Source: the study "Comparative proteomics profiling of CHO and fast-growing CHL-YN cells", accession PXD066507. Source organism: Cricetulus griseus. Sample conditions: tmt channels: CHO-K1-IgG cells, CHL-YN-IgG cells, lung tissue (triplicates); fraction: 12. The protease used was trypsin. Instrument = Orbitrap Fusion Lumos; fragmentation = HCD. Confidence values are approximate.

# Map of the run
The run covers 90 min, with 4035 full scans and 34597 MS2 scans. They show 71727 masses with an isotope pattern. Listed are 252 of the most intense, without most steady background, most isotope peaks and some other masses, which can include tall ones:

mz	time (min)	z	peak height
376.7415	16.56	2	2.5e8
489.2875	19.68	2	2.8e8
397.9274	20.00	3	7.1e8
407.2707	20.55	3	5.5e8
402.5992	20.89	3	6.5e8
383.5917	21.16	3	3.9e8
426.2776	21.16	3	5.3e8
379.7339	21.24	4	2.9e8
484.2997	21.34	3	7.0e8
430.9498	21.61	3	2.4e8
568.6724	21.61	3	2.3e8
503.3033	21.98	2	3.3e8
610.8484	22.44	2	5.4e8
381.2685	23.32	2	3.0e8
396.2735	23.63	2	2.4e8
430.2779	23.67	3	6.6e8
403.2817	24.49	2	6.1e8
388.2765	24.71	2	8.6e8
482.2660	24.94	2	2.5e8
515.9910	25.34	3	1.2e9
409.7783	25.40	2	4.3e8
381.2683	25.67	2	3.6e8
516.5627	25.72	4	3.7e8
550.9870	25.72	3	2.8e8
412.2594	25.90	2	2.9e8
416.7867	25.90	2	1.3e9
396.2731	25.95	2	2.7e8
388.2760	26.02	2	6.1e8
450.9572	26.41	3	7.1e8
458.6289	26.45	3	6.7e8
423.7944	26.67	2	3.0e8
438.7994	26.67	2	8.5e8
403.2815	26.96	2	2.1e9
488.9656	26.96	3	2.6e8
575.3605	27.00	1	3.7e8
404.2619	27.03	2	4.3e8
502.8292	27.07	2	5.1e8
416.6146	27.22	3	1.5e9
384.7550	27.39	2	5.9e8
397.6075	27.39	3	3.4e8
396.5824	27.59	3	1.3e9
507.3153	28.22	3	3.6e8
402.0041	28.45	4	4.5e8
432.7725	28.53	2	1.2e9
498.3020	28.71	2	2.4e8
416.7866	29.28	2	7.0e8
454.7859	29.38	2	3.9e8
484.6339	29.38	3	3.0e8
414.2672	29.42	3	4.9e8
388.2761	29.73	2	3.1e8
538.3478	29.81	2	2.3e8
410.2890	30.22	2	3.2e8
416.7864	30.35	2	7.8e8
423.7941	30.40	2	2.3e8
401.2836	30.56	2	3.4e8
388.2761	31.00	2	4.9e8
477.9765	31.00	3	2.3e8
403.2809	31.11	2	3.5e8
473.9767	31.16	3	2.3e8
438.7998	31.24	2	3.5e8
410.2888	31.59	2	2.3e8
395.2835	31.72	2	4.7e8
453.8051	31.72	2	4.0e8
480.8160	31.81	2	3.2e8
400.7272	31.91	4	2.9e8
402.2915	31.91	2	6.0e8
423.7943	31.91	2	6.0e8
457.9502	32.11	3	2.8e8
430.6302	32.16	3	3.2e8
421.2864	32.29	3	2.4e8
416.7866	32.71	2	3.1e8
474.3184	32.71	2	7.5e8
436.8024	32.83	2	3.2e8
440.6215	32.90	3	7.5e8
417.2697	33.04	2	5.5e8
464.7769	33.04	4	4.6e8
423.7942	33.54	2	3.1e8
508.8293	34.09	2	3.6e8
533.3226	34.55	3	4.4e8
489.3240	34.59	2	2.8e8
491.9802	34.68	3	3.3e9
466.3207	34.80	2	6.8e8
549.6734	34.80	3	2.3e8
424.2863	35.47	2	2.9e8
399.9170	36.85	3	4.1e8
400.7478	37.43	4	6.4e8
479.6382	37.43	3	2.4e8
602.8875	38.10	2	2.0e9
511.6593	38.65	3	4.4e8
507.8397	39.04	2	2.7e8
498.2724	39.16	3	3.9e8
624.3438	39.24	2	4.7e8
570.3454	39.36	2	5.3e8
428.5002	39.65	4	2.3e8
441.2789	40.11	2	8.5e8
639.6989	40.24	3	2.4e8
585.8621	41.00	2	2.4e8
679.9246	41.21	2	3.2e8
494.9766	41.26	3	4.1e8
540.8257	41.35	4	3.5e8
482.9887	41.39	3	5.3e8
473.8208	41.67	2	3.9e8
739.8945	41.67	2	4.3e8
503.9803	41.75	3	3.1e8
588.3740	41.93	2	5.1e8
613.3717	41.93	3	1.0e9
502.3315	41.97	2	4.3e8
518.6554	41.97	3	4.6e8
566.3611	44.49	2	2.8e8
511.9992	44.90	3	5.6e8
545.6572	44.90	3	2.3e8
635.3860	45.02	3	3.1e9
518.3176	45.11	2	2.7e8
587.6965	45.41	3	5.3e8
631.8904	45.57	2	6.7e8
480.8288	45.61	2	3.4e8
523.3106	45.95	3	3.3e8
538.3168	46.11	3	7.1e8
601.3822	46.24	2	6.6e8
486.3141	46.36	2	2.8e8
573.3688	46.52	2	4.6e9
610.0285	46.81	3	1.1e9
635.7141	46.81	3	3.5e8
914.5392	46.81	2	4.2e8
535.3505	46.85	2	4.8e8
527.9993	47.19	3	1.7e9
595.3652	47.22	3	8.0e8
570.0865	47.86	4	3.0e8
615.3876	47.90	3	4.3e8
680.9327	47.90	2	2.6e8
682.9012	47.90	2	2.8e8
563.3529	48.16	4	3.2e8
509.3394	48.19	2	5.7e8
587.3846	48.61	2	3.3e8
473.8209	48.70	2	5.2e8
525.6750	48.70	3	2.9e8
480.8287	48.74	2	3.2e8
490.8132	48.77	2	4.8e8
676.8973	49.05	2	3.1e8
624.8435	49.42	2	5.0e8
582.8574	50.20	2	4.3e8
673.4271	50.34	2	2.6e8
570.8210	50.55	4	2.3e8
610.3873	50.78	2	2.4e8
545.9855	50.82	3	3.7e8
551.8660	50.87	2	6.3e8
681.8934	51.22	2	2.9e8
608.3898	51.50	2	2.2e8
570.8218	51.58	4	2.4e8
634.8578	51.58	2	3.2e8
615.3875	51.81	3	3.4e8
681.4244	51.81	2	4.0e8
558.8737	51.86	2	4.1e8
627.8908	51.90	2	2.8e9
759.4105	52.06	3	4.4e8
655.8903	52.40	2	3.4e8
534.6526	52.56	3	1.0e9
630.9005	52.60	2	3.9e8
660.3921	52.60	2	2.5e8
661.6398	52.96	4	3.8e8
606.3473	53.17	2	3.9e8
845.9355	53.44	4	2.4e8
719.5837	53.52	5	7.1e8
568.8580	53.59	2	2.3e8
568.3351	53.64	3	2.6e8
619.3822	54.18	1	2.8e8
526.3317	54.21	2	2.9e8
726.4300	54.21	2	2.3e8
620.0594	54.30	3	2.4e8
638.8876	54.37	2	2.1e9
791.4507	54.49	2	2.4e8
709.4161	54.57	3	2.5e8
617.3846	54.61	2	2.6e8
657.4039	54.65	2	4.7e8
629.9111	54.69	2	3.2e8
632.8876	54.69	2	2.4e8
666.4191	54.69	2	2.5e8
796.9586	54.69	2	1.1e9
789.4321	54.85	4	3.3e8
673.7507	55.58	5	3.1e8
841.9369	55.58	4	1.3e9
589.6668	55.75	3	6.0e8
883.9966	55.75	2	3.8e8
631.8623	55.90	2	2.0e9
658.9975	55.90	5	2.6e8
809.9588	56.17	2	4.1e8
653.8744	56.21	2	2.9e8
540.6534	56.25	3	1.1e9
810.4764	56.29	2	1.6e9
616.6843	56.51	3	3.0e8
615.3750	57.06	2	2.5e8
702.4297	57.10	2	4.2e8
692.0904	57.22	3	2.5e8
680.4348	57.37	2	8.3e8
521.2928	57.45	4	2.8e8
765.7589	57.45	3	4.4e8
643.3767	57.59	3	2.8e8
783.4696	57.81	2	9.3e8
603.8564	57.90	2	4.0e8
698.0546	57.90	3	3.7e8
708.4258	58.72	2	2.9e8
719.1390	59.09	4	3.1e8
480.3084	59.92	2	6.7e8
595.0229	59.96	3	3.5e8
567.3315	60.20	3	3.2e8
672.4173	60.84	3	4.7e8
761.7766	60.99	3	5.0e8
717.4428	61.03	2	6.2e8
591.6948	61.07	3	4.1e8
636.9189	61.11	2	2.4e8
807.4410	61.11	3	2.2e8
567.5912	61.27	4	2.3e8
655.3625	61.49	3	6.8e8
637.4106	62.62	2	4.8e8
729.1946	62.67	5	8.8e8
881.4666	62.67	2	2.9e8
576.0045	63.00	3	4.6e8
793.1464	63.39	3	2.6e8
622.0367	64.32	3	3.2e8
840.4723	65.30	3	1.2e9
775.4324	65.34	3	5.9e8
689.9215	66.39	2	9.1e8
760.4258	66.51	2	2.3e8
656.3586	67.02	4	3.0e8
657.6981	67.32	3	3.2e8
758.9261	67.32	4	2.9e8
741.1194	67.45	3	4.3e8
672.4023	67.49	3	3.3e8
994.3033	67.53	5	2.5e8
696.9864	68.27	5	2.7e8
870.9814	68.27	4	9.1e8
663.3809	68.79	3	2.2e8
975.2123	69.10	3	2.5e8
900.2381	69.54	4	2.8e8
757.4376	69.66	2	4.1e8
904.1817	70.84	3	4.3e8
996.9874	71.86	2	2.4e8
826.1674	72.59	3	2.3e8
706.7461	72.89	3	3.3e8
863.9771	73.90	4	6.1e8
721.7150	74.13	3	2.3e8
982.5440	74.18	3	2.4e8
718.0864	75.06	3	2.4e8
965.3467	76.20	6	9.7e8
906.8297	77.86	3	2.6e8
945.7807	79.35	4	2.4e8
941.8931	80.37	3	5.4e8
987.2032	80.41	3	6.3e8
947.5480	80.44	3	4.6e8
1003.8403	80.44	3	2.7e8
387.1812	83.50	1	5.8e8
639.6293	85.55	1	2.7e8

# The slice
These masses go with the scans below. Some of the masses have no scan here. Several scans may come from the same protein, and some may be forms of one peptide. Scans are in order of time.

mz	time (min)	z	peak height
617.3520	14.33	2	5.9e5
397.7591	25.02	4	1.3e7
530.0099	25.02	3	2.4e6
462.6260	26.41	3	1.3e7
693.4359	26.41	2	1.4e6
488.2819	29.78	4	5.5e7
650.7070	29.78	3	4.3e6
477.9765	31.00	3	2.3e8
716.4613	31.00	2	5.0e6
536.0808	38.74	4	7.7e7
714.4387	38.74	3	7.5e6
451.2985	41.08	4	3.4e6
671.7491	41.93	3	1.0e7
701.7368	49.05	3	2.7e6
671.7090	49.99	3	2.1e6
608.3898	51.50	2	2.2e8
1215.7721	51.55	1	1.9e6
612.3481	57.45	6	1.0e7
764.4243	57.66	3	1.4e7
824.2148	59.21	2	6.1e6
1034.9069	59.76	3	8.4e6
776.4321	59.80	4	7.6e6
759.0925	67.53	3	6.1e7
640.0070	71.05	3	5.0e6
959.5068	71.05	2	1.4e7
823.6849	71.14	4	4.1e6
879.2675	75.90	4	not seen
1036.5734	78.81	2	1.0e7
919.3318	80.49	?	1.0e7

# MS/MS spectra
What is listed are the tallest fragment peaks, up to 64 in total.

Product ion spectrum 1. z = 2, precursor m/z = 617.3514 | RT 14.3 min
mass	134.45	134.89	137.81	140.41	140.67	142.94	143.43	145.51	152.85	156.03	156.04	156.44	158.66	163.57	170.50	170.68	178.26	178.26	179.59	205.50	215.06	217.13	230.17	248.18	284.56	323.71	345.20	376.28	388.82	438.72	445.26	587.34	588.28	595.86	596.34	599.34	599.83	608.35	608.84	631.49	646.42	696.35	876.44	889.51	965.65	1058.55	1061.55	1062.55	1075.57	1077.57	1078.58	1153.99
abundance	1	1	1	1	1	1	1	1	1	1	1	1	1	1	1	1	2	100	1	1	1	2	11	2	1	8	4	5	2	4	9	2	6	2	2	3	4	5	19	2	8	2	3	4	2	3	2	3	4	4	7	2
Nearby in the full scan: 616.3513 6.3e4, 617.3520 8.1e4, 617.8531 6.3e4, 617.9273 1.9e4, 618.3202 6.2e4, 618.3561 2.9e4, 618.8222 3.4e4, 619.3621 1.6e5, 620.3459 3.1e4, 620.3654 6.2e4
Proposed sequence: [+229.1629]-DQDGGRK[+229.1629]
Est. probability: 45%
Source protein: Small ribosomal subunit protein eS19 (LOC113830751, A0A061HVT8), if the peptide is right
Peak assignments: cleaved tag at 230.17, y4²⁺ at 323.71, b1 at 345.20, y1 at 376.28, y6²⁺ at 445.26, b3 at 588.28, parent-H2O²⁺ at 608.35, parent-NH3²⁺ at 608.84, y4 at 646.42, y6 at 889.51

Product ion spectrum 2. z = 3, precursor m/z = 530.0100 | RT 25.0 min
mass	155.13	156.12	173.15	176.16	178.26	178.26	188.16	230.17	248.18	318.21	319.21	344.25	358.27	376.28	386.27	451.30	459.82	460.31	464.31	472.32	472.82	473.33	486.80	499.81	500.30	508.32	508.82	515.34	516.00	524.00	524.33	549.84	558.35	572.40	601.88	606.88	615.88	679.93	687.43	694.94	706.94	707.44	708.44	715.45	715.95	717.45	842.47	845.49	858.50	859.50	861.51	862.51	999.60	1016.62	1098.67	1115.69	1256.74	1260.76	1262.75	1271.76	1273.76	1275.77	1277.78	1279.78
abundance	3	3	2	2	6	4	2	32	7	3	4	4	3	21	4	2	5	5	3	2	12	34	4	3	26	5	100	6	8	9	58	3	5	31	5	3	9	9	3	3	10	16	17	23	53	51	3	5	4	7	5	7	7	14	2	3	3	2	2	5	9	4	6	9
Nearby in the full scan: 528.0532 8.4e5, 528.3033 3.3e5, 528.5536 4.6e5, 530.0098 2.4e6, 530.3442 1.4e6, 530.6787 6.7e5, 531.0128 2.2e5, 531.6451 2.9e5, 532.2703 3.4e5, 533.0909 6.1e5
Proposed sequence: [+229.1629]-RK[+229.1629]GTDVPK[+229.1629]
Est. probability: 99%
Source protein: Annexin (Anxa2, A0A8C2QG32)
Peak assignments: cleaved tag at 230.17, a1 at 358.27, y1 at 376.28, b1 at 386.27, b4²⁺ at 451.30, y2 at 473.33, b5-H2O²⁺ at 499.81, b5-NH3²⁺ at 500.30, b5²⁺ at 508.82, parent-H2O³⁺ at 524.00, parent-NH3³⁺ at 524.33, b6-NH3²⁺ at 549.84, b6²⁺ at 558.35, y3 at 572.40, y7²⁺ at 601.88, b7²⁺ at 606.88, y4 at 687.43, y6 at 845.49, b5-NH3 at 999.60, b5 at 1016.62, b6-NH3 at 1098.67, b6 at 1115.69

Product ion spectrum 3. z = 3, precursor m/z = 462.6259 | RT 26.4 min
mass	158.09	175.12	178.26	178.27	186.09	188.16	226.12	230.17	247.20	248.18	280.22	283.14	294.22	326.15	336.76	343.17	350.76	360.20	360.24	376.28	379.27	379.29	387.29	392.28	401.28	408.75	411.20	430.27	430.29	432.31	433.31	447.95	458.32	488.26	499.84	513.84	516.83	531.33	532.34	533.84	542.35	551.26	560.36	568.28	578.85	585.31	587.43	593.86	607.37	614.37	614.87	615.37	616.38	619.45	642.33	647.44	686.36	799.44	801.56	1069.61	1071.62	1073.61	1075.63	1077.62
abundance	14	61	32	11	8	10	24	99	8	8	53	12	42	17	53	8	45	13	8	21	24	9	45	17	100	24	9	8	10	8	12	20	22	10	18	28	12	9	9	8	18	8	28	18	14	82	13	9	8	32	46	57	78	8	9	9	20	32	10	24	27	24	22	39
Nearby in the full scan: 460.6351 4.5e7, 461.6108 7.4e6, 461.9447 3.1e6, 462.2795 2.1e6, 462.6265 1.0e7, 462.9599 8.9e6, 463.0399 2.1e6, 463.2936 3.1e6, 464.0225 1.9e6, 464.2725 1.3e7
Proposed sequence: [+229.1629]-K[+229.1629]LTPQGQR
Est. probability: 99%
Source protein: Small ribosomal subunit protein eS19 (LOC113830751, A0A061HVT8)
Peak assignments: y1-NH3 at 158.09, y1 at 175.12, cleaved tag at 230.17, internal PQG at 283.14, b1²⁺ at 294.22, y3-NH3 at 343.17, b2²⁺ at 350.76, y3 at 360.20, b3-H2O²⁺ at 392.28, b3²⁺ at 401.28, internal PQGQ at 411.20, y4 at 488.26, b5²⁺ at 513.84, b6-NH3²⁺ at 533.84, b6²⁺ at 542.35, y5-NH3 at 568.28, y5 at 585.31, b1 at 587.43, y6 at 686.36, y7 at 799.44, b3 at 801.56

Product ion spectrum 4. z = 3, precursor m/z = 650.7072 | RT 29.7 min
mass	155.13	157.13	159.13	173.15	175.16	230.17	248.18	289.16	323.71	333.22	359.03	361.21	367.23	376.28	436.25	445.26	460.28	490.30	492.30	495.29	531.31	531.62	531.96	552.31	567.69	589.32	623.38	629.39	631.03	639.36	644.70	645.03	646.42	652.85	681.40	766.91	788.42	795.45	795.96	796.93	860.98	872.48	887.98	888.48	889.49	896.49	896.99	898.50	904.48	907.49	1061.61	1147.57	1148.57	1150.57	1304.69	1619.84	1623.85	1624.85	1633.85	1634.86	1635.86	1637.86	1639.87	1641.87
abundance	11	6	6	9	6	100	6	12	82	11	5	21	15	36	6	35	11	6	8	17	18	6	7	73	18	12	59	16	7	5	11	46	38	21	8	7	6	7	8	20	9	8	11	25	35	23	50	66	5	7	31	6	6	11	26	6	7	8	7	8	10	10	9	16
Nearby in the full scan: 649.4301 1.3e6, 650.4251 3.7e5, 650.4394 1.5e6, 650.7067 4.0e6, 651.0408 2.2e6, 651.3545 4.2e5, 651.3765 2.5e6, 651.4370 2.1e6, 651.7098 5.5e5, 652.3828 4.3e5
Proposed sequence: [+229.1629]-MVEK[+229.1629]DQDGGRK[+229.1629]
Est. probability: 99%
Source protein: Small ribosomal subunit protein eS19 (LOC113830751, A0A061HVT8)
Peak assignments: cleaved tag at 230.17, y4²⁺ at 323.71, a1 at 333.22, b1 at 361.21, y1 at 376.28, y6-H2O²⁺ at 436.25, y6²⁺ at 445.26, b2 at 460.28, b5²⁺ at 531.31, b3 at 589.32, y4-NH3 at 629.39, parent-H2O³⁺ at 644.70, parent-NH3³⁺ at 645.03, y4 at 646.42, b7²⁺ at 652.85, y8²⁺ at 681.40, y10²⁺ at 795.45, y10²⁺+i at 795.96, y6-NH3 at 872.48, b5 at 1061.61, b7 at 1304.69

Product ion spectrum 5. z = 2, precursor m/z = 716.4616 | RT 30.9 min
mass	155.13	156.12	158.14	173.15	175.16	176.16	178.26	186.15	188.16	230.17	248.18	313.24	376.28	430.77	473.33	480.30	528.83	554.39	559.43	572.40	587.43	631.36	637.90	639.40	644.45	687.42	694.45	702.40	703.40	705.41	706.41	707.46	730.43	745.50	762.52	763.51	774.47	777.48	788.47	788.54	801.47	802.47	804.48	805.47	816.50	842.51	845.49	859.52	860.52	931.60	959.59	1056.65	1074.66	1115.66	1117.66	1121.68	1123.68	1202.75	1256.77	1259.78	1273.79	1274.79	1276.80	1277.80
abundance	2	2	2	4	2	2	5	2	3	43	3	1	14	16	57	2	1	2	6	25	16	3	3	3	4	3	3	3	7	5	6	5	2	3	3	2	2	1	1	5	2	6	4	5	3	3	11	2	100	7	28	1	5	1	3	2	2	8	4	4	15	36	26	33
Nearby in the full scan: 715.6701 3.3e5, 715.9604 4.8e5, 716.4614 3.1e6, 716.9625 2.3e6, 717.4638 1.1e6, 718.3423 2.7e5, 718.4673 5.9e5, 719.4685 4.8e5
Compared with scan 2, this peptide measures about 156.10 Da lighter. The peaks in common include scan 2's y1, y2, y3, y4 and y6. Moved by the same mass, divided by the ion's charge: that scan's b5 to 860.52 (b4 here), b5²⁺ to 430.77 (b4²⁺ here), b6 to 959.59 (b5 here), b6²⁺ to 480.30 (b5²⁺ here), b7²⁺ to 528.83 (b6²⁺ here).
Proposed sequence: [+229.1629]-K[+229.1629]GTDVPK[+229.1629]
Est. probability: 99%
Source protein: Annexin (Anxa2, A0A8C2QG32)
Peak assignments: cleaved tag at 230.17, y1 at 376.28, b4²⁺ at 430.77, y2 at 473.33, b5²⁺ at 480.30, b6²⁺ at 528.83, y3-H2O at 554.39, a1 at 559.43, y3 at 572.40, b1 at 587.43, b2 at 644.45, y4 at 687.42, parent-H2O²⁺ at 707.46, b3 at 745.50, y5 at 788.47, b4-H2O at 842.51, y6 at 845.49, b4 at 860.52, a5 at 931.60, b5 at 959.59, b6 at 1056.65

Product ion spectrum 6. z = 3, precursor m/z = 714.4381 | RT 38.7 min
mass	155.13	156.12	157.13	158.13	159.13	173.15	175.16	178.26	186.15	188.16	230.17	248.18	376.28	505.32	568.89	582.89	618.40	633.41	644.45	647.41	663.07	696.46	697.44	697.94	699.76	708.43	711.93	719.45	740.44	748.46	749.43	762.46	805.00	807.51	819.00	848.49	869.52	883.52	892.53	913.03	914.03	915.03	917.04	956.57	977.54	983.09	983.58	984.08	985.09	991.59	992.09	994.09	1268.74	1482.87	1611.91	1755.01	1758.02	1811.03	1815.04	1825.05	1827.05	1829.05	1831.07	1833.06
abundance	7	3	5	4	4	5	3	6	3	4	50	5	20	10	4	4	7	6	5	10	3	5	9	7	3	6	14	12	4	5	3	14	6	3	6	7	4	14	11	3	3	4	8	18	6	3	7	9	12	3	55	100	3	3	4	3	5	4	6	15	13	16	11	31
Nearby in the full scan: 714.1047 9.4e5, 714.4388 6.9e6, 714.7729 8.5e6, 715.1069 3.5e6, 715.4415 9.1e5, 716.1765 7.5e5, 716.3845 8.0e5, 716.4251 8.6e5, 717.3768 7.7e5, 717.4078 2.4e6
Proposed sequence: [+229.1629]-GK[+229.1629]YK[+229.1629]EETIEK[+229.1629]
Est. probability: 99%
Source protein: Large ribosomal subunit protein uL24 (Rpl26, A0A3L7GMJ6)
Peak assignments: cleaved tag at 230.17, y1 at 376.28, y2 at 505.32, b4²⁺ at 582.89, y3 at 618.40, b2 at 644.45, b5²⁺ at 647.41, parent-H2O³⁺ at 708.43, b6²⁺ at 711.93, y4 at 719.45, y8²⁺ at 749.43, b7²⁺ at 762.46, b3 at 807.51, b8²⁺ at 819.00, y5 at 848.49, b9²⁺ at 883.52, y6 at 977.54

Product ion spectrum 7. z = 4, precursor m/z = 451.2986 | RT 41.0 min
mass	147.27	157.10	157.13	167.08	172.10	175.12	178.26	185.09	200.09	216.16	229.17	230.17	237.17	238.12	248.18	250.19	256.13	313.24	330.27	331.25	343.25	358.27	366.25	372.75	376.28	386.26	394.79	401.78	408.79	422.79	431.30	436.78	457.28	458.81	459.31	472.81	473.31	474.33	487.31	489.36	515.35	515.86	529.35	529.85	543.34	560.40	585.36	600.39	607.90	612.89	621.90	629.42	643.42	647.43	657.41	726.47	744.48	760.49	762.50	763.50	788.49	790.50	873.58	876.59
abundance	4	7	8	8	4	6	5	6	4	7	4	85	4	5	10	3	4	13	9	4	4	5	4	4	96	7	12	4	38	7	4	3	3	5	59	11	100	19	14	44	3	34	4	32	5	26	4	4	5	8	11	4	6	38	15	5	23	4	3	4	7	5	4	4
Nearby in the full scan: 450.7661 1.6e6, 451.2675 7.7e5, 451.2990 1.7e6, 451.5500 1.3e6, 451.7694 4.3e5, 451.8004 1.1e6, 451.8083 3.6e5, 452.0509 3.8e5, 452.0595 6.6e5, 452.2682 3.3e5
Proposed sequence: TK[+229.1629]K[+229.1629]ELPSALK[+229.1629]
Est. probability: 99%
Source protein: Annexin (Anxa2, A0A8C2QG32)
Peak assignments: internal PS-CO at 157.10, internal PS-H2O at 167.08, internal PS at 185.09, cleaved tag at 230.17, internal PSA-H2O at 238.12, internal PSA at 256.13, y1-H2O at 358.27, y5²⁺ at 372.75, y1 at 376.28, b3²⁺ at 408.79, b2 at 459.31, b4²⁺ at 473.31, internal K[+229.1629]E at 487.31, y2 at 489.36, b5²⁺ at 529.85, y3 at 560.40, internal K[+229.1629]EL at 600.39, b7-H2O²⁺ at 612.89, b7²⁺ at 621.90, y4-H2O at 629.42, y4 at 647.43, b8²⁺ at 657.41, y5-H2O at 726.47, y5 at 744.48

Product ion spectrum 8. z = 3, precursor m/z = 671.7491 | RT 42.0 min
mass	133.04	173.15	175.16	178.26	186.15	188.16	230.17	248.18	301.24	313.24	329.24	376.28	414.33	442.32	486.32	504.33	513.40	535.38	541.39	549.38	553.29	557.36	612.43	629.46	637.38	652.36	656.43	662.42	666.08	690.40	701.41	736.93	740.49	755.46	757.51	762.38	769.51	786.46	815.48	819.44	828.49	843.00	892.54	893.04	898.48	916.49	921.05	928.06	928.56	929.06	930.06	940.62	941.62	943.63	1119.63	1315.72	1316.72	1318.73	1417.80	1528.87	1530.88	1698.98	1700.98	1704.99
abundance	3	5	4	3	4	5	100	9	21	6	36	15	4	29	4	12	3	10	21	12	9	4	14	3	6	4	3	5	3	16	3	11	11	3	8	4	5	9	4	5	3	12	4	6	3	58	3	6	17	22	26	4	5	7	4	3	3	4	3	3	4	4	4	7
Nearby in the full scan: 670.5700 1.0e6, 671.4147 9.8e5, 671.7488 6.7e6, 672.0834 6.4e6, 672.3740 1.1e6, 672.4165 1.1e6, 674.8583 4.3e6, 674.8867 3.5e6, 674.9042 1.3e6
Proposed sequence: [+229.1629]-VIVAQK[+229.1629]PEGEQK[+229.1629]
Est. probability: 99%
Source protein: Pre-mRNA-splicing factor CWC22 homolog (Cwc22, A0A8C2MGD7)
Peak assignments: cleaved tag at 230.17, a1 at 301.24, b1 at 329.24, y1 at 376.28, a2 at 414.33, b2 at 442.32, y2-H2O at 486.32, y2 at 504.33, a3 at 513.40, b3 at 541.39, b6²⁺ at 549.38, internal AQK[+229.1629] at 557.36, b4 at 612.43, y7²⁺ at 637.38, internal VAQK[+229.1629] at 656.43, b8²⁺ at 662.42, parent-NH3³⁺ at 666.08, y4 at 690.40, y8²⁺ at 701.41, y9²⁺ at 736.93, b5 at 740.49, b10²⁺ at 755.46, y10²⁺ at 786.46, y5 at 819.44, y11²⁺ at 843.00, y6-H2O at 898.48, y6 at 916.49

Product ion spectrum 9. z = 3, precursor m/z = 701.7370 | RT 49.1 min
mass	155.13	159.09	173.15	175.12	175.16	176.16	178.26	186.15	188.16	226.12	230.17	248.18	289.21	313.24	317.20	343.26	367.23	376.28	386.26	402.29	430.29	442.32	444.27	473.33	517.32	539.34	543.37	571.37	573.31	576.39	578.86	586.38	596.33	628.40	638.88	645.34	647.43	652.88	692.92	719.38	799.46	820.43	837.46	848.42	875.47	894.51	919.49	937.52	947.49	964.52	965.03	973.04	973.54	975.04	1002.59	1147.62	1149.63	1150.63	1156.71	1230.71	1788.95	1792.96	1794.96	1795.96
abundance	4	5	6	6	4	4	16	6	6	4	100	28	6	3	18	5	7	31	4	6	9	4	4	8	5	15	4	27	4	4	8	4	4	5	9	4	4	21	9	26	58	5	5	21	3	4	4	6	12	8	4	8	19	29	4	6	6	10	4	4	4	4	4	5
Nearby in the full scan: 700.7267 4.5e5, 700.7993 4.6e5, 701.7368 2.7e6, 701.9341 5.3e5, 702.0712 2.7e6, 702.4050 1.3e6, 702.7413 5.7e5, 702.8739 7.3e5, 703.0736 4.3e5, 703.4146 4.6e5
Proposed sequence: [+229.1629]-SISSDEVK[+229.1629]PYYK[+229.1629]
Est. probability: 99%
Source protein: E3 ubiquitin-protein ligase listerin (Ltn1, A0A8C2MX58)
Peak assignments: cleaved tag at 230.17, a1 at 289.21, b1 at 317.20, y1 at 376.28, a2 at 402.29, b2 at 430.29, b3 at 517.32, y2 at 539.34, y5²⁺ at 578.86, internal EVK[+229.1629] at 586.38, y6²⁺ at 628.40, b8²⁺ at 652.88, y7²⁺ at 692.92, b5 at 719.38, y4 at 799.46, a6 at 820.43, y10²⁺ at 837.46, b6 at 848.42, a7 at 919.49, b7 at 947.49, y5 at 1156.71

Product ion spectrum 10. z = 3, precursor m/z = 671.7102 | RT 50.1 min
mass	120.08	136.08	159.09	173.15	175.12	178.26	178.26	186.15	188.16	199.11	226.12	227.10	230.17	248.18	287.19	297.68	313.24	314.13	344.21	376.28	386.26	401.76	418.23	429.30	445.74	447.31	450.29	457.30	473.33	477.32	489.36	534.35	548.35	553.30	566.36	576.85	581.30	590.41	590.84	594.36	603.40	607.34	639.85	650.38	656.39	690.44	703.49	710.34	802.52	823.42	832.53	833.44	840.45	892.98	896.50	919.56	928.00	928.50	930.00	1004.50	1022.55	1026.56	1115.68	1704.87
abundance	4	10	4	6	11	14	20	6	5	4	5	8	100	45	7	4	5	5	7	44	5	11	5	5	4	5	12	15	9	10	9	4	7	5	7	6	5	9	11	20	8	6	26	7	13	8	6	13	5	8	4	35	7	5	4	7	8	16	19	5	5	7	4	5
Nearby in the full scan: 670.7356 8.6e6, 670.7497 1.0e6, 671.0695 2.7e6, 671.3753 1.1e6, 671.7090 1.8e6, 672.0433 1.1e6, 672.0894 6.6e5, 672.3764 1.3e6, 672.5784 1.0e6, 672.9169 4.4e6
Proposed sequence: [+229.1629]-GMYELK[+229.1629]PEC[+57.0215]AK[+229.1629]
Est. probability: 99%
Source protein: E3 ubiquitin-protein ligase (Ubr2, A0A9J7EYS2)
Peak assignments: imm(Y) at 136.08, cleaved tag at 230.17, b1 at 287.19, y1 at 376.28, b2 at 418.23, y2-H2O at 429.30, y2 at 447.31, a3 at 553.30, b3 at 581.30, b6²⁺ at 590.84, y3 at 607.34, b4 at 710.34, b5 at 823.42, y5 at 833.44

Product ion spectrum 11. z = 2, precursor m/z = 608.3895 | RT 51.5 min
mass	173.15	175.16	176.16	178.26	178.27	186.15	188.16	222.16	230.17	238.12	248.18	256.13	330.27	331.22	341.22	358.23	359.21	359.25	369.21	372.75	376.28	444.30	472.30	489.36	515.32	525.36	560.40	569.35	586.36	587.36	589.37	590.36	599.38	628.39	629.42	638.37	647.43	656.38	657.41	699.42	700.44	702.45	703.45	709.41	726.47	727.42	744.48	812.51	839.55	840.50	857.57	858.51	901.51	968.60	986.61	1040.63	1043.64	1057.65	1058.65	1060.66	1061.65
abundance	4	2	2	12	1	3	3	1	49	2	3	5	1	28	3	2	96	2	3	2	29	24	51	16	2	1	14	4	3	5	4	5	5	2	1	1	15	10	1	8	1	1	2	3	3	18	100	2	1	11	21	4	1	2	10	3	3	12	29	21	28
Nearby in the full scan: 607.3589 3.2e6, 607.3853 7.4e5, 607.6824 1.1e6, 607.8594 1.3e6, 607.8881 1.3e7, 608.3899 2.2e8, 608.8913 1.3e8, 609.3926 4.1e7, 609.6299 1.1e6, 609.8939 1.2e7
Compared with scan 7, this peptide measures about 586.40 Da lighter. Recurring here: that scan's y1, y2, y3, y4, y5 and y5²⁺.
Proposed sequence: [+229.1629]-ELPSALK[+229.1629]
Est. probability: 98%
Source protein: Annexin (Anxa2, A0A8C2QG32)
Peak assignments: cleaved tag at 230.17, internal PSA-H2O at 238.12, internal PSA at 256.13, a1 at 331.22, b1 at 359.21, y1-NH3 at 359.25, internal LPSA at 369.21, y5²⁺ at 372.75, y1 at 376.28, a2 at 444.30, b2 at 472.30, y2 at 489.36, y3 at 560.40, b3 at 569.35, parent-H2O²⁺ at 599.38, a4 at 628.39, y4-H2O at 629.42, b4-H2O at 638.37, y4 at 647.43, b4 at 656.38, a5 at 699.42, b5-H2O at 709.41, y5-H2O at 726.47, b5 at 727.42, y5 at 744.48, a6 at 812.51, y6-H2O at 839.55, b6 at 840.50, y6 at 857.57

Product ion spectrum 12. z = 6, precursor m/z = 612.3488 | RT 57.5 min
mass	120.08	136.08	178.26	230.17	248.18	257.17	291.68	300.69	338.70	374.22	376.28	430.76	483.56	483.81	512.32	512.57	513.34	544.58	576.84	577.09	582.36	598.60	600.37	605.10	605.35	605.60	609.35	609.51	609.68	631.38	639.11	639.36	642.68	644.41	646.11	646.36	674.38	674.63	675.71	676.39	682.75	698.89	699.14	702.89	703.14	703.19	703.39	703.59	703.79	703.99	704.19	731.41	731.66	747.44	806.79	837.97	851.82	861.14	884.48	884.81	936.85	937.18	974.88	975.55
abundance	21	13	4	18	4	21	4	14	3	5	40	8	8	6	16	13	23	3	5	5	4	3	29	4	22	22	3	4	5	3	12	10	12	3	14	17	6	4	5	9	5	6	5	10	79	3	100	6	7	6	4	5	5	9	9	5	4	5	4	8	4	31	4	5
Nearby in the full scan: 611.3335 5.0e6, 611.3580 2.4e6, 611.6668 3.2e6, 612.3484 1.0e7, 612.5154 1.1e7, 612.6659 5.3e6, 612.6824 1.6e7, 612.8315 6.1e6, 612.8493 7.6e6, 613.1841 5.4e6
Proposed sequence: none found

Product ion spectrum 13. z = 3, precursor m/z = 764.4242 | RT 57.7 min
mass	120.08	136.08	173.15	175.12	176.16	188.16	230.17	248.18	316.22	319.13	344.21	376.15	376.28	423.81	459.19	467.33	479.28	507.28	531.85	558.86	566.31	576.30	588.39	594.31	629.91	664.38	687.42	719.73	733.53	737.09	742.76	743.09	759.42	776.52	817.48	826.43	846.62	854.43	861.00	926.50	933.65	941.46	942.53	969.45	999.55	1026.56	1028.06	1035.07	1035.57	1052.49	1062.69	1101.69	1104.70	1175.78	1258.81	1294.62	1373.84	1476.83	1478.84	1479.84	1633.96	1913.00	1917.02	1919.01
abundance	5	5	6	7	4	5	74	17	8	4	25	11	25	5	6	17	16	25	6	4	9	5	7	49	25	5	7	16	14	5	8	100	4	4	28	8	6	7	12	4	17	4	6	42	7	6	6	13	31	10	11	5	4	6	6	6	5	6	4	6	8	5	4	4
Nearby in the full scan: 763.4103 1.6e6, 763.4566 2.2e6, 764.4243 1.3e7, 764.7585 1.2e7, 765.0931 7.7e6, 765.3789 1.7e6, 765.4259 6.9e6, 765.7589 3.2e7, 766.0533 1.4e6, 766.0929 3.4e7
Proposed sequence: [+229.1629]-NYSPYDM[+15.9949]LESIK[+229.1629]K[+229.1629]
Est. probability: 99%
Source protein: Annexin (Anxa2, A0A8C2QG32)
Peak assignments: imm(Y) at 136.08, cleaved tag at 230.17, a1 at 316.22, b1 at 344.21, internal PYD at 376.15, y1 at 376.28, y3²⁺ at 423.81, y4²⁺ at 467.33, a2 at 479.28, b2 at 507.28, y5²⁺ at 531.85, a3 at 566.31, b3-H2O at 576.30, y6²⁺ at 588.39, b3 at 594.31, internal ESIK[+229.1629] at 687.42, y2 at 733.53, parent-CH4SO³⁺ at 743.09, a5 at 826.43, y3 at 846.62, b5 at 854.43, y4 at 933.65, a6 at 941.46, b6 at 969.45, b7-CH4SO at 1052.49, y5 at 1062.69, y6 at 1175.78, y7-CH4SO at 1258.81, b9-CH4SO at 1294.62, y8-CH4SO at 1373.84, y10-CH4SO at 1633.96

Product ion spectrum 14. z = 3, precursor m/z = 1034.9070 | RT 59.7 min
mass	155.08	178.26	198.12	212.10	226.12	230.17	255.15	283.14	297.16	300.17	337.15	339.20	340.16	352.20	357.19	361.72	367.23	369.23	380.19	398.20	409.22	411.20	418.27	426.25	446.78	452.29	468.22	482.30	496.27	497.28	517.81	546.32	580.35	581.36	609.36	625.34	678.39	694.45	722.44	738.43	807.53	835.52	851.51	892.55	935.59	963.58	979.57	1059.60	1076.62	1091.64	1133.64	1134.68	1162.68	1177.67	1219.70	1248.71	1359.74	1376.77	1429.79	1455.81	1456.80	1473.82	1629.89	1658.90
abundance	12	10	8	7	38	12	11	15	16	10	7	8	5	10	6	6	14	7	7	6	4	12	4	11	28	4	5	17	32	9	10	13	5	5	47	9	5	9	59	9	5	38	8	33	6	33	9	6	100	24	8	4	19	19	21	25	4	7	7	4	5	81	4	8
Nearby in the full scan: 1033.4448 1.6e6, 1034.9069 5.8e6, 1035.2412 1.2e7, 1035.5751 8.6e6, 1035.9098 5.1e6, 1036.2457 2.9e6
Proposed sequence: [+229.1629]-HELLLGAAGAGPGAGQPQATPGALLQAGPPR
Est. probability: 99%
Source protein: U5 small nuclear ribonucleoprotein 40 kDa protein (Snrnp40, A0A8C2LIM2)
Peak assignments: internal GP at 155.08, internal QP-CO at 198.12, internal GPG at 212.10, internal QP at 226.12, cleaved tag at 230.17, y2-NH3 at 255.15, internal GQP at 283.14, internal PQA at 297.16, internal PGAL at 339.20, y3-NH3 at 352.20, b4²⁺ at 361.72, b1 at 367.23, y3 at 369.23, internal PQAT at 398.20, y4-NH3 at 409.22, internal GQPQ at 411.20, b5²⁺ at 418.27, y4 at 426.25, b6²⁺ at 446.78, internal PGALL at 452.29, b7²⁺ at 482.30, b2 at 496.27, y5 at 497.28, b8²⁺ at 517.81, b9²⁺ at 546.32, internal PGALLQ at 580.35, a3 at 581.36, b3 at 609.36, y6 at 625.34, b13-H2O²⁺ at 678.39, a4 at 694.45, b4 at 722.44, y7 at 738.43, a5 at 807.53, b5 at 835.52, y8 at 851.51, b6 at 892.55, a7 at 935.59, b7 at 963.58, y10 at 979.57, y11-NH3 at 1059.60, y11 at 1076.62, b9 at 1091.64, b10 at 1162.68, y12 at 1177.67, b11 at 1219.70, y13 at 1248.71, y14-NH3 at 1359.74, y14 at 1376.77, y15-H2O at 1455.81, y15-NH3 at 1456.80, y15 at 1473.82, b16 at 1629.89, y17 at 1658.90

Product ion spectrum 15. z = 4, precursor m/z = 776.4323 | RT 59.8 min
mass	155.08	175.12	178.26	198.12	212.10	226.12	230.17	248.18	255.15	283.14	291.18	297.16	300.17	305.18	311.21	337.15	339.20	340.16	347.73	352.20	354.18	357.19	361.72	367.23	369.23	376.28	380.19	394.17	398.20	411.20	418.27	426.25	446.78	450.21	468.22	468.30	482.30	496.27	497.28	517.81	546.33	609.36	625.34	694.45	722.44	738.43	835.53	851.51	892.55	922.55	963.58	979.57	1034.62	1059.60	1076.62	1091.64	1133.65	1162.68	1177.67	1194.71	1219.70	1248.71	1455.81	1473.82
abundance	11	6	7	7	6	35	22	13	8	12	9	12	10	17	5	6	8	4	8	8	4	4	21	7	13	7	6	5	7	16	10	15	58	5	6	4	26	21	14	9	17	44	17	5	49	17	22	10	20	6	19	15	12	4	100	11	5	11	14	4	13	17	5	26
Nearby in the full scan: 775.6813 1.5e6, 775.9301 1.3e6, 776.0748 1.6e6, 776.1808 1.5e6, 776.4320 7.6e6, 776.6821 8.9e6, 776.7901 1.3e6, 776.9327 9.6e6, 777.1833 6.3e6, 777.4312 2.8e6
Same neutral mass as scan 14, at another charge and at about the same time. Shared peaks include that scan's y6, y7, y8, y10, y11, y12, y13 and y15.
Proposed sequence: [+229.1629]-HELLLGAAGAGPGAGQPQATPGALLQAGPPR
Est. probability: 99%
Source protein: U5 small nuclear ribonucleoprotein 40 kDa protein (Snrnp40, A0A8C2LIM2)
Peak assignments: internal GP at 155.08, y1 at 175.12, internal QP-CO at 198.12, internal GPG at 212.10, internal QP at 226.12, cleaved tag at 230.17, y2-NH3 at 255.15, internal GQP at 283.14, internal PQA at 297.16, b3²⁺ at 305.18, internal PGAL at 339.20, y3-NH3 at 352.20, internal QPQ at 354.18, b4²⁺ at 361.72, b1 at 367.23, y3 at 369.23, internal PQAT at 398.20, internal GQPQ at 411.20, b5²⁺ at 418.27, y4 at 426.25, b6²⁺ at 446.78, b7²⁺ at 482.30, b2 at 496.27, y5 at 497.28, b8²⁺ at 517.81, b9²⁺ at 546.33, b3 at 609.36, y6 at 625.34, a4 at 694.45, b4 at 722.44, y7 at 738.43, b5 at 835.53, y8 at 851.51, b6 at 892.55, y9 at 922.55, b7 at 963.58, y10 at 979.57, b8 at 1034.62, y11-NH3 at 1059.60, y11 at 1076.62, b9 at 1091.64, b10 at 1162.68, y12 at 1177.67, b11 at 1219.70, y13 at 1248.71, y15-H2O at 1455.81, y15 at 1473.82

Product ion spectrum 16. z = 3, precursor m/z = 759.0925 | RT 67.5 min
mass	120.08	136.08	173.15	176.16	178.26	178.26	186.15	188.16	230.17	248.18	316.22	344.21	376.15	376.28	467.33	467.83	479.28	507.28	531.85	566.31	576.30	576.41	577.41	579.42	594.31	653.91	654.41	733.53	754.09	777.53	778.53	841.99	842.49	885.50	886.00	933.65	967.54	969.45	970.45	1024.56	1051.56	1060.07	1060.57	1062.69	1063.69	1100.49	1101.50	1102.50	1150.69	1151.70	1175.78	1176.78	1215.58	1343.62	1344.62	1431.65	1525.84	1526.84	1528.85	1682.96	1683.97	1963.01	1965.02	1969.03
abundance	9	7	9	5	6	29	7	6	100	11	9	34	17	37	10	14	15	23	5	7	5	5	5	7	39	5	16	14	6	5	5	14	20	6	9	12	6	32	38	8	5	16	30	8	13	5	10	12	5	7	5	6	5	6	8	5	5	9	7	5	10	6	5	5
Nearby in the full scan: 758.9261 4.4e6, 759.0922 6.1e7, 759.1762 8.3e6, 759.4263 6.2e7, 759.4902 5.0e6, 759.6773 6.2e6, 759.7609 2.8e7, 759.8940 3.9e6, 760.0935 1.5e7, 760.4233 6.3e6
Against scan 13, this peptide measures about 16.00 Da lighter. The peaks in common include scan 13's b6, y1, y2, y4, y4²⁺, y5, y5²⁺ and y6.
Proposed sequence: [+229.1629]-NYSPYDMLESIK[+229.1629]K[+229.1629]
Est. probability: 99%
Source protein: Annexin (Anxa2, A0A8C2QG32)
Peak assignments: imm(Y) at 136.08, cleaved tag at 230.17, a1 at 316.22, b1 at 344.21, internal PYD at 376.15, y1 at 376.28, y4²⁺ at 467.33, a2 at 479.28, b2 at 507.28, y5²⁺ at 531.85, a3 at 566.31, b3-H2O at 576.30, b3 at 594.31, y7²⁺ at 653.91, y2 at 733.53, y4 at 933.65, b6 at 969.45, b6+i at 970.45, y5 at 1062.69, b7 at 1100.49, y6 at 1175.78, y6+i at 1176.78

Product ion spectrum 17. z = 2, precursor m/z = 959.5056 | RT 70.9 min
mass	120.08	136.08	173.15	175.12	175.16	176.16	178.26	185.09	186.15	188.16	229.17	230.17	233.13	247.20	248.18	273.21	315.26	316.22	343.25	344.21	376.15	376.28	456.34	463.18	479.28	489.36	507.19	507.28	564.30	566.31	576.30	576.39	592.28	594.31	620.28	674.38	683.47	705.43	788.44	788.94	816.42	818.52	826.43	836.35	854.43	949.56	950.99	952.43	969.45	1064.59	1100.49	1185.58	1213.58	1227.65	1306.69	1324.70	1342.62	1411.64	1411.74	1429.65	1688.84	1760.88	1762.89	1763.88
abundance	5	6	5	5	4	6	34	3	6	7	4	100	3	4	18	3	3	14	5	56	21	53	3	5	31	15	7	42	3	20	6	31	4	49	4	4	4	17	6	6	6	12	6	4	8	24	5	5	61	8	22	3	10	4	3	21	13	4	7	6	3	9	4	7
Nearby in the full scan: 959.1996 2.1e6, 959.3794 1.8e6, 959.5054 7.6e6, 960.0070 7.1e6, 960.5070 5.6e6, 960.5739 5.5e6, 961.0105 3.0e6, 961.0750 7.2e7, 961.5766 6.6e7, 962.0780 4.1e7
Compared with scan 16, the neutral mass is about 357.26 Da lighter. The peaks in common include that scan's b1, b2, b3, b6, b7 and y1. Moved by the same mass: scan 16's y4 to 576.39 (y3 here), y5 to 705.43 (y4 here), y6 to 818.52 (y5 here).
Proposed sequence: [+229.1629]-NYSPYDMLESIK[+229.1629]
Est. probability: 99%
Source protein: Annexin (Anxa2, A0A8C2QG32)
Peak assignments: imm(Y) at 136.08, internal SP at 185.09, cleaved tag at 230.17, a1 at 316.22, b1 at 344.21, internal PYD at 376.15, y1 at 376.28, internal SPYD at 463.18, a2 at 479.28, y2 at 489.36, internal PYDM at 507.19, b2 at 507.28, a3 at 566.31, b3-H2O at 576.30, y3 at 576.39, b3 at 594.31, internal PYDML at 620.28, y4 at 705.43, y5 at 818.52, a5 at 826.43, b5 at 854.43, y6 at 949.56, parent-NH3²⁺ at 950.99, b6-NH3 at 952.43, b6 at 969.45, y7 at 1064.59, b7 at 1100.49, a8 at 1185.58, b8 at 1213.58, y8 at 1227.65, y9-H2O at 1306.69, y9 at 1324.70, b9 at 1342.62, b10-H2O at 1411.64, y10 at 1411.74, b10 at 1429.65

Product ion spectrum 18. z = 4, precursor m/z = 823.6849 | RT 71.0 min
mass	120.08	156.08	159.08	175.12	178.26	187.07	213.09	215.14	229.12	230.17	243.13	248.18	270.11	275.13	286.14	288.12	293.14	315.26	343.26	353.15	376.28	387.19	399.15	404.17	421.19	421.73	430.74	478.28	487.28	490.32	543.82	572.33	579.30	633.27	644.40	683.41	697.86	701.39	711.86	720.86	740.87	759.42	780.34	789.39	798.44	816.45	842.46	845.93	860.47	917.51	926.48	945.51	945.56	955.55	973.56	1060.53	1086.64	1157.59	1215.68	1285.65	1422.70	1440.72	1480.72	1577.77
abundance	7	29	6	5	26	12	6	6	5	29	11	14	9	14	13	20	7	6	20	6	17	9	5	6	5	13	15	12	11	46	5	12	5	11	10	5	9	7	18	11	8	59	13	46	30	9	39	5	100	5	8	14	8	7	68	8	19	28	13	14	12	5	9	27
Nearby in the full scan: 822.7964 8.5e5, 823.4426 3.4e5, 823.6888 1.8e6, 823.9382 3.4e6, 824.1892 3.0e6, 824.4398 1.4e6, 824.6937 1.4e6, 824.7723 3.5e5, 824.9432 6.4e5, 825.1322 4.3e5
Proposed sequence: [+229.1629]-IFPGDTILETGEVIPPMK[+229.1629]DFPDQHH
Est. probability: 99%
Source protein: NADH dehydrogenase [ubiquinone] 1 beta subcomplex subunit 6 (Ndufb6, A0A061IFB8)
Peak assignments: imm(F) at 120.08, y1 at 156.08, internal TG at 159.08, internal GE at 187.07, internal PD at 213.09, internal TI at 215.14, internal EV at 229.12, cleaved tag at 230.17, internal LE at 243.13, internal PGD at 270.11, y2-H2O at 275.13, internal GEV at 286.14, internal ETG at 288.12, y2 at 293.14, a1 at 315.26, b1 at 343.26, internal GDTI at 387.19, y3-NH3 at 404.17, y3 at 421.19, b2 at 490.32, y5 at 633.27, b4 at 644.40, internal PPMK[+229.1629] at 683.41, internal PMK[+229.1629]D at 701.39, y10²⁺ at 740.87, b5 at 759.42, y6 at 780.34, y11²⁺ at 789.39, internal PPMK[+229.1629]D at 798.44, b6-H2O at 842.46, y12²⁺ at 845.93, b6 at 860.47, internal PPMK[+229.1629]DF at 945.51, a7 at 945.56, b7-H2O at 955.55, b7 at 973.56, b8 at 1086.64, b9 at 1215.68, y10 at 1480.72, y11 at 1577.77

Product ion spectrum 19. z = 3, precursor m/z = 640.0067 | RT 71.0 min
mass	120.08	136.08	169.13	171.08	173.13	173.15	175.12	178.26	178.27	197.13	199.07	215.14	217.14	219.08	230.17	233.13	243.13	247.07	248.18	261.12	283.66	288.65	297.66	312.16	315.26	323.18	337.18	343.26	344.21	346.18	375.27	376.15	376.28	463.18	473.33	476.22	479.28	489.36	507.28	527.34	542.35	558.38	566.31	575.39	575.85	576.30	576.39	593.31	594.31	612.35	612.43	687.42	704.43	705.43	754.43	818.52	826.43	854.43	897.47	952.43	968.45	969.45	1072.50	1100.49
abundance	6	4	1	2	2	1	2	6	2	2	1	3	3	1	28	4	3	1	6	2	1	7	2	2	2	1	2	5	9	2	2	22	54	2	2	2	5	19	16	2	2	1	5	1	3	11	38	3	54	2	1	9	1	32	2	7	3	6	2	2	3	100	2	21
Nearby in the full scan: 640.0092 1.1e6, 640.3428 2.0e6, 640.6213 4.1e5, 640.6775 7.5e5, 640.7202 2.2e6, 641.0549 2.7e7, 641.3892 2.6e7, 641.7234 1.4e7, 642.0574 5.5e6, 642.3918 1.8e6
The same neutral mass as scan 17, at another charge and at about the same time. Shared peaks include that scan's b5, b6, b7, y1, y2, y3, y4 and y5.
Proposed sequence: [+229.1629]-NYSPYDMLESIK[+229.1629]
Est. probability: 99%
Source protein: Annexin (Anxa2, A0A8C2QG32)
Peak assignments: imm(Y) at 136.08, internal LE-CO at 215.14, internal DM-CO at 219.08, cleaved tag at 230.17, internal PY-CO at 233.13, internal LE at 243.13, internal DM at 247.07, internal PY at 261.12, b1 at 344.21, internal PYD at 376.15, y1 at 376.28, internal SPYD at 463.18, a2 at 479.28, y2 at 489.36, b2 at 507.28, y3-H2O at 558.38, a3 at 566.31, b3-H2O at 576.30, y3 at 576.39, b3 at 594.31, y4-H2O at 687.42, y4 at 705.43, y5 at 818.52, a5 at 826.43, b5 at 854.43, b6-NH3 at 952.43, b6 at 969.45, a7 at 1072.50, b7 at 1100.49

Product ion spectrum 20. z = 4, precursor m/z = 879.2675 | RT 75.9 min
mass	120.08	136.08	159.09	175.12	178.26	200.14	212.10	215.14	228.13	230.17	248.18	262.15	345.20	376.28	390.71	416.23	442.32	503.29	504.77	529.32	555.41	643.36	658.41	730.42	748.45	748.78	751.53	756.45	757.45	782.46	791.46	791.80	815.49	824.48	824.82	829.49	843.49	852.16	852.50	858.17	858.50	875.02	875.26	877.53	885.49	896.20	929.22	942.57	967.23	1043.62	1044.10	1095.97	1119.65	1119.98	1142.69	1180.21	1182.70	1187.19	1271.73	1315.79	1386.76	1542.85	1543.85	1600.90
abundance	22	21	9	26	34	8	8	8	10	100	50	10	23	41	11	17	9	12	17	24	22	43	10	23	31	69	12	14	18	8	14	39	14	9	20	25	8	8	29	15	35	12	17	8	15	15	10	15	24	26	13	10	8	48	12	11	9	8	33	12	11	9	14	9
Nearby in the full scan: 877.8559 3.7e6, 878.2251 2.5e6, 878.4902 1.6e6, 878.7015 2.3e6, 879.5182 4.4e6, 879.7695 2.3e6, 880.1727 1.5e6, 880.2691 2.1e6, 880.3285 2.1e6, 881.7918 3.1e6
Proposed sequence: [+229.1629]-DALNIETAVK[+229.1629]TK[+229.1629]GVDEVTIVNILTNR
Est. probability: 99%
Source protein: Annexin (Anxa2, A0A8C2QG32)
Peak assignments: y1 at 175.12, cleaved tag at 230.17, b1 at 345.20, b2 at 416.23, y4 at 503.29, b3 at 529.32, b4 at 643.36, y6 at 730.42, b15³⁺ at 748.45, b15³⁺+i at 748.78, b5 at 756.45, b10²⁺ at 757.45, b16³⁺ at 791.46, b17³⁺ at 824.48, b17³⁺+i at 824.82, y7 at 829.49, b18³⁺ at 858.17, b18³⁺+i at 858.50, parent-NH3⁴⁺ at 875.02, parent-NH3⁴⁺+i at 875.26, b6 at 885.49, y8 at 942.57, y9 at 1043.62, y10 at 1142.69, y11 at 1271.73, y12 at 1386.76, y14 at 1542.85, y14+i at 1543.85

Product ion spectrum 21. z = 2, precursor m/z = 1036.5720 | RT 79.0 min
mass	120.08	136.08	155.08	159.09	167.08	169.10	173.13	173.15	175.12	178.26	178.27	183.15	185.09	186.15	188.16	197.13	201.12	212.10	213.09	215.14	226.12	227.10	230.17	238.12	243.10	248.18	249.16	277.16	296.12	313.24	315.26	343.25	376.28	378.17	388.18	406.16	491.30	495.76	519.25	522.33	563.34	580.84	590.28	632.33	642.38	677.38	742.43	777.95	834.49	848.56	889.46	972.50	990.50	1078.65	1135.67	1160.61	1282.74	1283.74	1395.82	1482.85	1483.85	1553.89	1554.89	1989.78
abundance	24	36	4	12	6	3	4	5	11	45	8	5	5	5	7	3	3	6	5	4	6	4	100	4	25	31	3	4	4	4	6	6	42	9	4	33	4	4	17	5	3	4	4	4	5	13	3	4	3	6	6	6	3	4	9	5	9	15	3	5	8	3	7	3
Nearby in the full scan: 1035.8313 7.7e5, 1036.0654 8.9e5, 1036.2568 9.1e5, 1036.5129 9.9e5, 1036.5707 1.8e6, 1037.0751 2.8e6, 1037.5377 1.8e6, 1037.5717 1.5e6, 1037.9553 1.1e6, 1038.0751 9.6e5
Proposed sequence: [+42.0106]-AEYLASIFGTEK[+229.1629]DK[+229.1629]
Est. probability: 99%
Source protein: Splicing factor U2AF 26 kDa subunit isoform X1 (LOC113837364, A0A9J7GJ25)
Peak assignments: imm(F) at 120.08, imm(Y) at 136.08, cleaved tag at 230.17, b2 at 243.10, y1 at 376.28, a3 at 378.17, b3 at 406.16, y2 at 491.30, b4 at 519.25, b5 at 590.28, y3 at 848.56, y5 at 1078.65, y6 at 1135.67, y7 at 1282.74, y8 at 1395.82, y9 at 1482.85, y9+i at 1483.85, y10 at 1553.89

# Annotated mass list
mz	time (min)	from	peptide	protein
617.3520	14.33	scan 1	[+229.1629]-DQDGGRK[+229.1629] (only a guess)	Small ribosomal subunit protein eS19 (A0A061HVT8), if the peptide is right
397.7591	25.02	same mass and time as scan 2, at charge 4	[+229.1629]-RK[+229.1629]GTDVPK[+229.1629]	Anxa2
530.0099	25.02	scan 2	[+229.1629]-RK[+229.1629]GTDVPK[+229.1629]	Anxa2
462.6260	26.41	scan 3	[+229.1629]-K[+229.1629]LTPQGQR	Small ribosomal subunit protein eS19 (A0A061HVT8)
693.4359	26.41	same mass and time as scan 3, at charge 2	[+229.1629]-K[+229.1629]LTPQGQR	Small ribosomal subunit protein eS19 (A0A061HVT8)
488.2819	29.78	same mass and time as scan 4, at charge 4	[+229.1629]-MVEK[+229.1629]DQDGGRK[+229.1629]	Small ribosomal subunit protein eS19 (A0A061HVT8)
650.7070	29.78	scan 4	[+229.1629]-MVEK[+229.1629]DQDGGRK[+229.1629]	Small ribosomal subunit protein eS19 (A0A061HVT8)
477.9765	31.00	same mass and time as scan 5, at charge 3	[+229.1629]-K[+229.1629]GTDVPK[+229.1629]	Anxa2
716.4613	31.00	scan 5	[+229.1629]-K[+229.1629]GTDVPK[+229.1629]	Anxa2
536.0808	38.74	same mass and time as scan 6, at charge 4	[+229.1629]-GK[+229.1629]YK[+229.1629]EETIEK[+229.1629]	Rpl26
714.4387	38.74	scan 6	[+229.1629]-GK[+229.1629]YK[+229.1629]EETIEK[+229.1629]	Rpl26
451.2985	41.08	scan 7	TK[+229.1629]K[+229.1629]ELPSALK[+229.1629]	Anxa2
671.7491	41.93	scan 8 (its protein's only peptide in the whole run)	[+229.1629]-VIVAQK[+229.1629]PEGEQK[+229.1629]	Cwc22 (rests on one peptide)
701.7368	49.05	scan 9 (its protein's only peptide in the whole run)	[+229.1629]-SISSDEVK[+229.1629]PYYK[+229.1629]	Ltn1 (rests on one peptide)
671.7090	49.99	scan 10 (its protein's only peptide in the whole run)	[+229.1629]-GMYELK[+229.1629]PEC[+57.0215]AK[+229.1629]	Ubr2 (rests on one peptide)
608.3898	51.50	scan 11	[+229.1629]-ELPSALK[+229.1629]	Anxa2
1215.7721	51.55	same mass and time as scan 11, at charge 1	[+229.1629]-ELPSALK[+229.1629]	Anxa2
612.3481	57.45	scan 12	unknown	-
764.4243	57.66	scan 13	[+229.1629]-NYSPYDM[+15.9949]LESIK[+229.1629]K[+229.1629]	Anxa2
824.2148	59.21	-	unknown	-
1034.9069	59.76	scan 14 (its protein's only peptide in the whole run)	[+229.1629]-HELLLGAAGAGPGAGQPQATPGALLQAGPPR	Snrnp40 (rests on one peptide)
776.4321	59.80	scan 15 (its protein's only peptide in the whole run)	[+229.1629]-HELLLGAAGAGPGAGQPQATPGALLQAGPPR	Snrnp40 (rests on one peptide)
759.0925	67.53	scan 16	[+229.1629]-NYSPYDMLESIK[+229.1629]K[+229.1629]	Anxa2
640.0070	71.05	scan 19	[+229.1629]-NYSPYDMLESIK[+229.1629]	Anxa2
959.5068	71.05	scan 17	[+229.1629]-NYSPYDMLESIK[+229.1629]	Anxa2
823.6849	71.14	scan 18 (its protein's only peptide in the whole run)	[+229.1629]-IFPGDTILETGEVIPPMK[+229.1629]DFPDQHH	Ndufb6 (rests on one peptide)
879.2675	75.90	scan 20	[+229.1629]-DALNIETAVK[+229.1629]TK[+229.1629]GVDEVTIVNILTNR	Anxa2
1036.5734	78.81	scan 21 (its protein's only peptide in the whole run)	[+42.0106]-AEYLASIFGTEK[+229.1629]DK[+229.1629]	Splicing factor U2AF 26 kDa subunit isoform X1 (A0A9J7GJ25) (rests on one peptide)
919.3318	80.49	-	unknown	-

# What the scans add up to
- Scans 2, 5, 7, 11, 13, 16, 17, 19 and 20: 7 peptides of Annexin (Anxa2, A0A8C2QG32). These scans cover residues 38-63, 79-88, 205-212 and 234-246 of its 339 residues.
- Scans 3 and 4: 2 peptides of Small ribosomal subunit protein eS19 (LOC113830751, A0A061HVT8). These scans cover residues 112-129 of its 145 residues. Scan 1 may belong here too.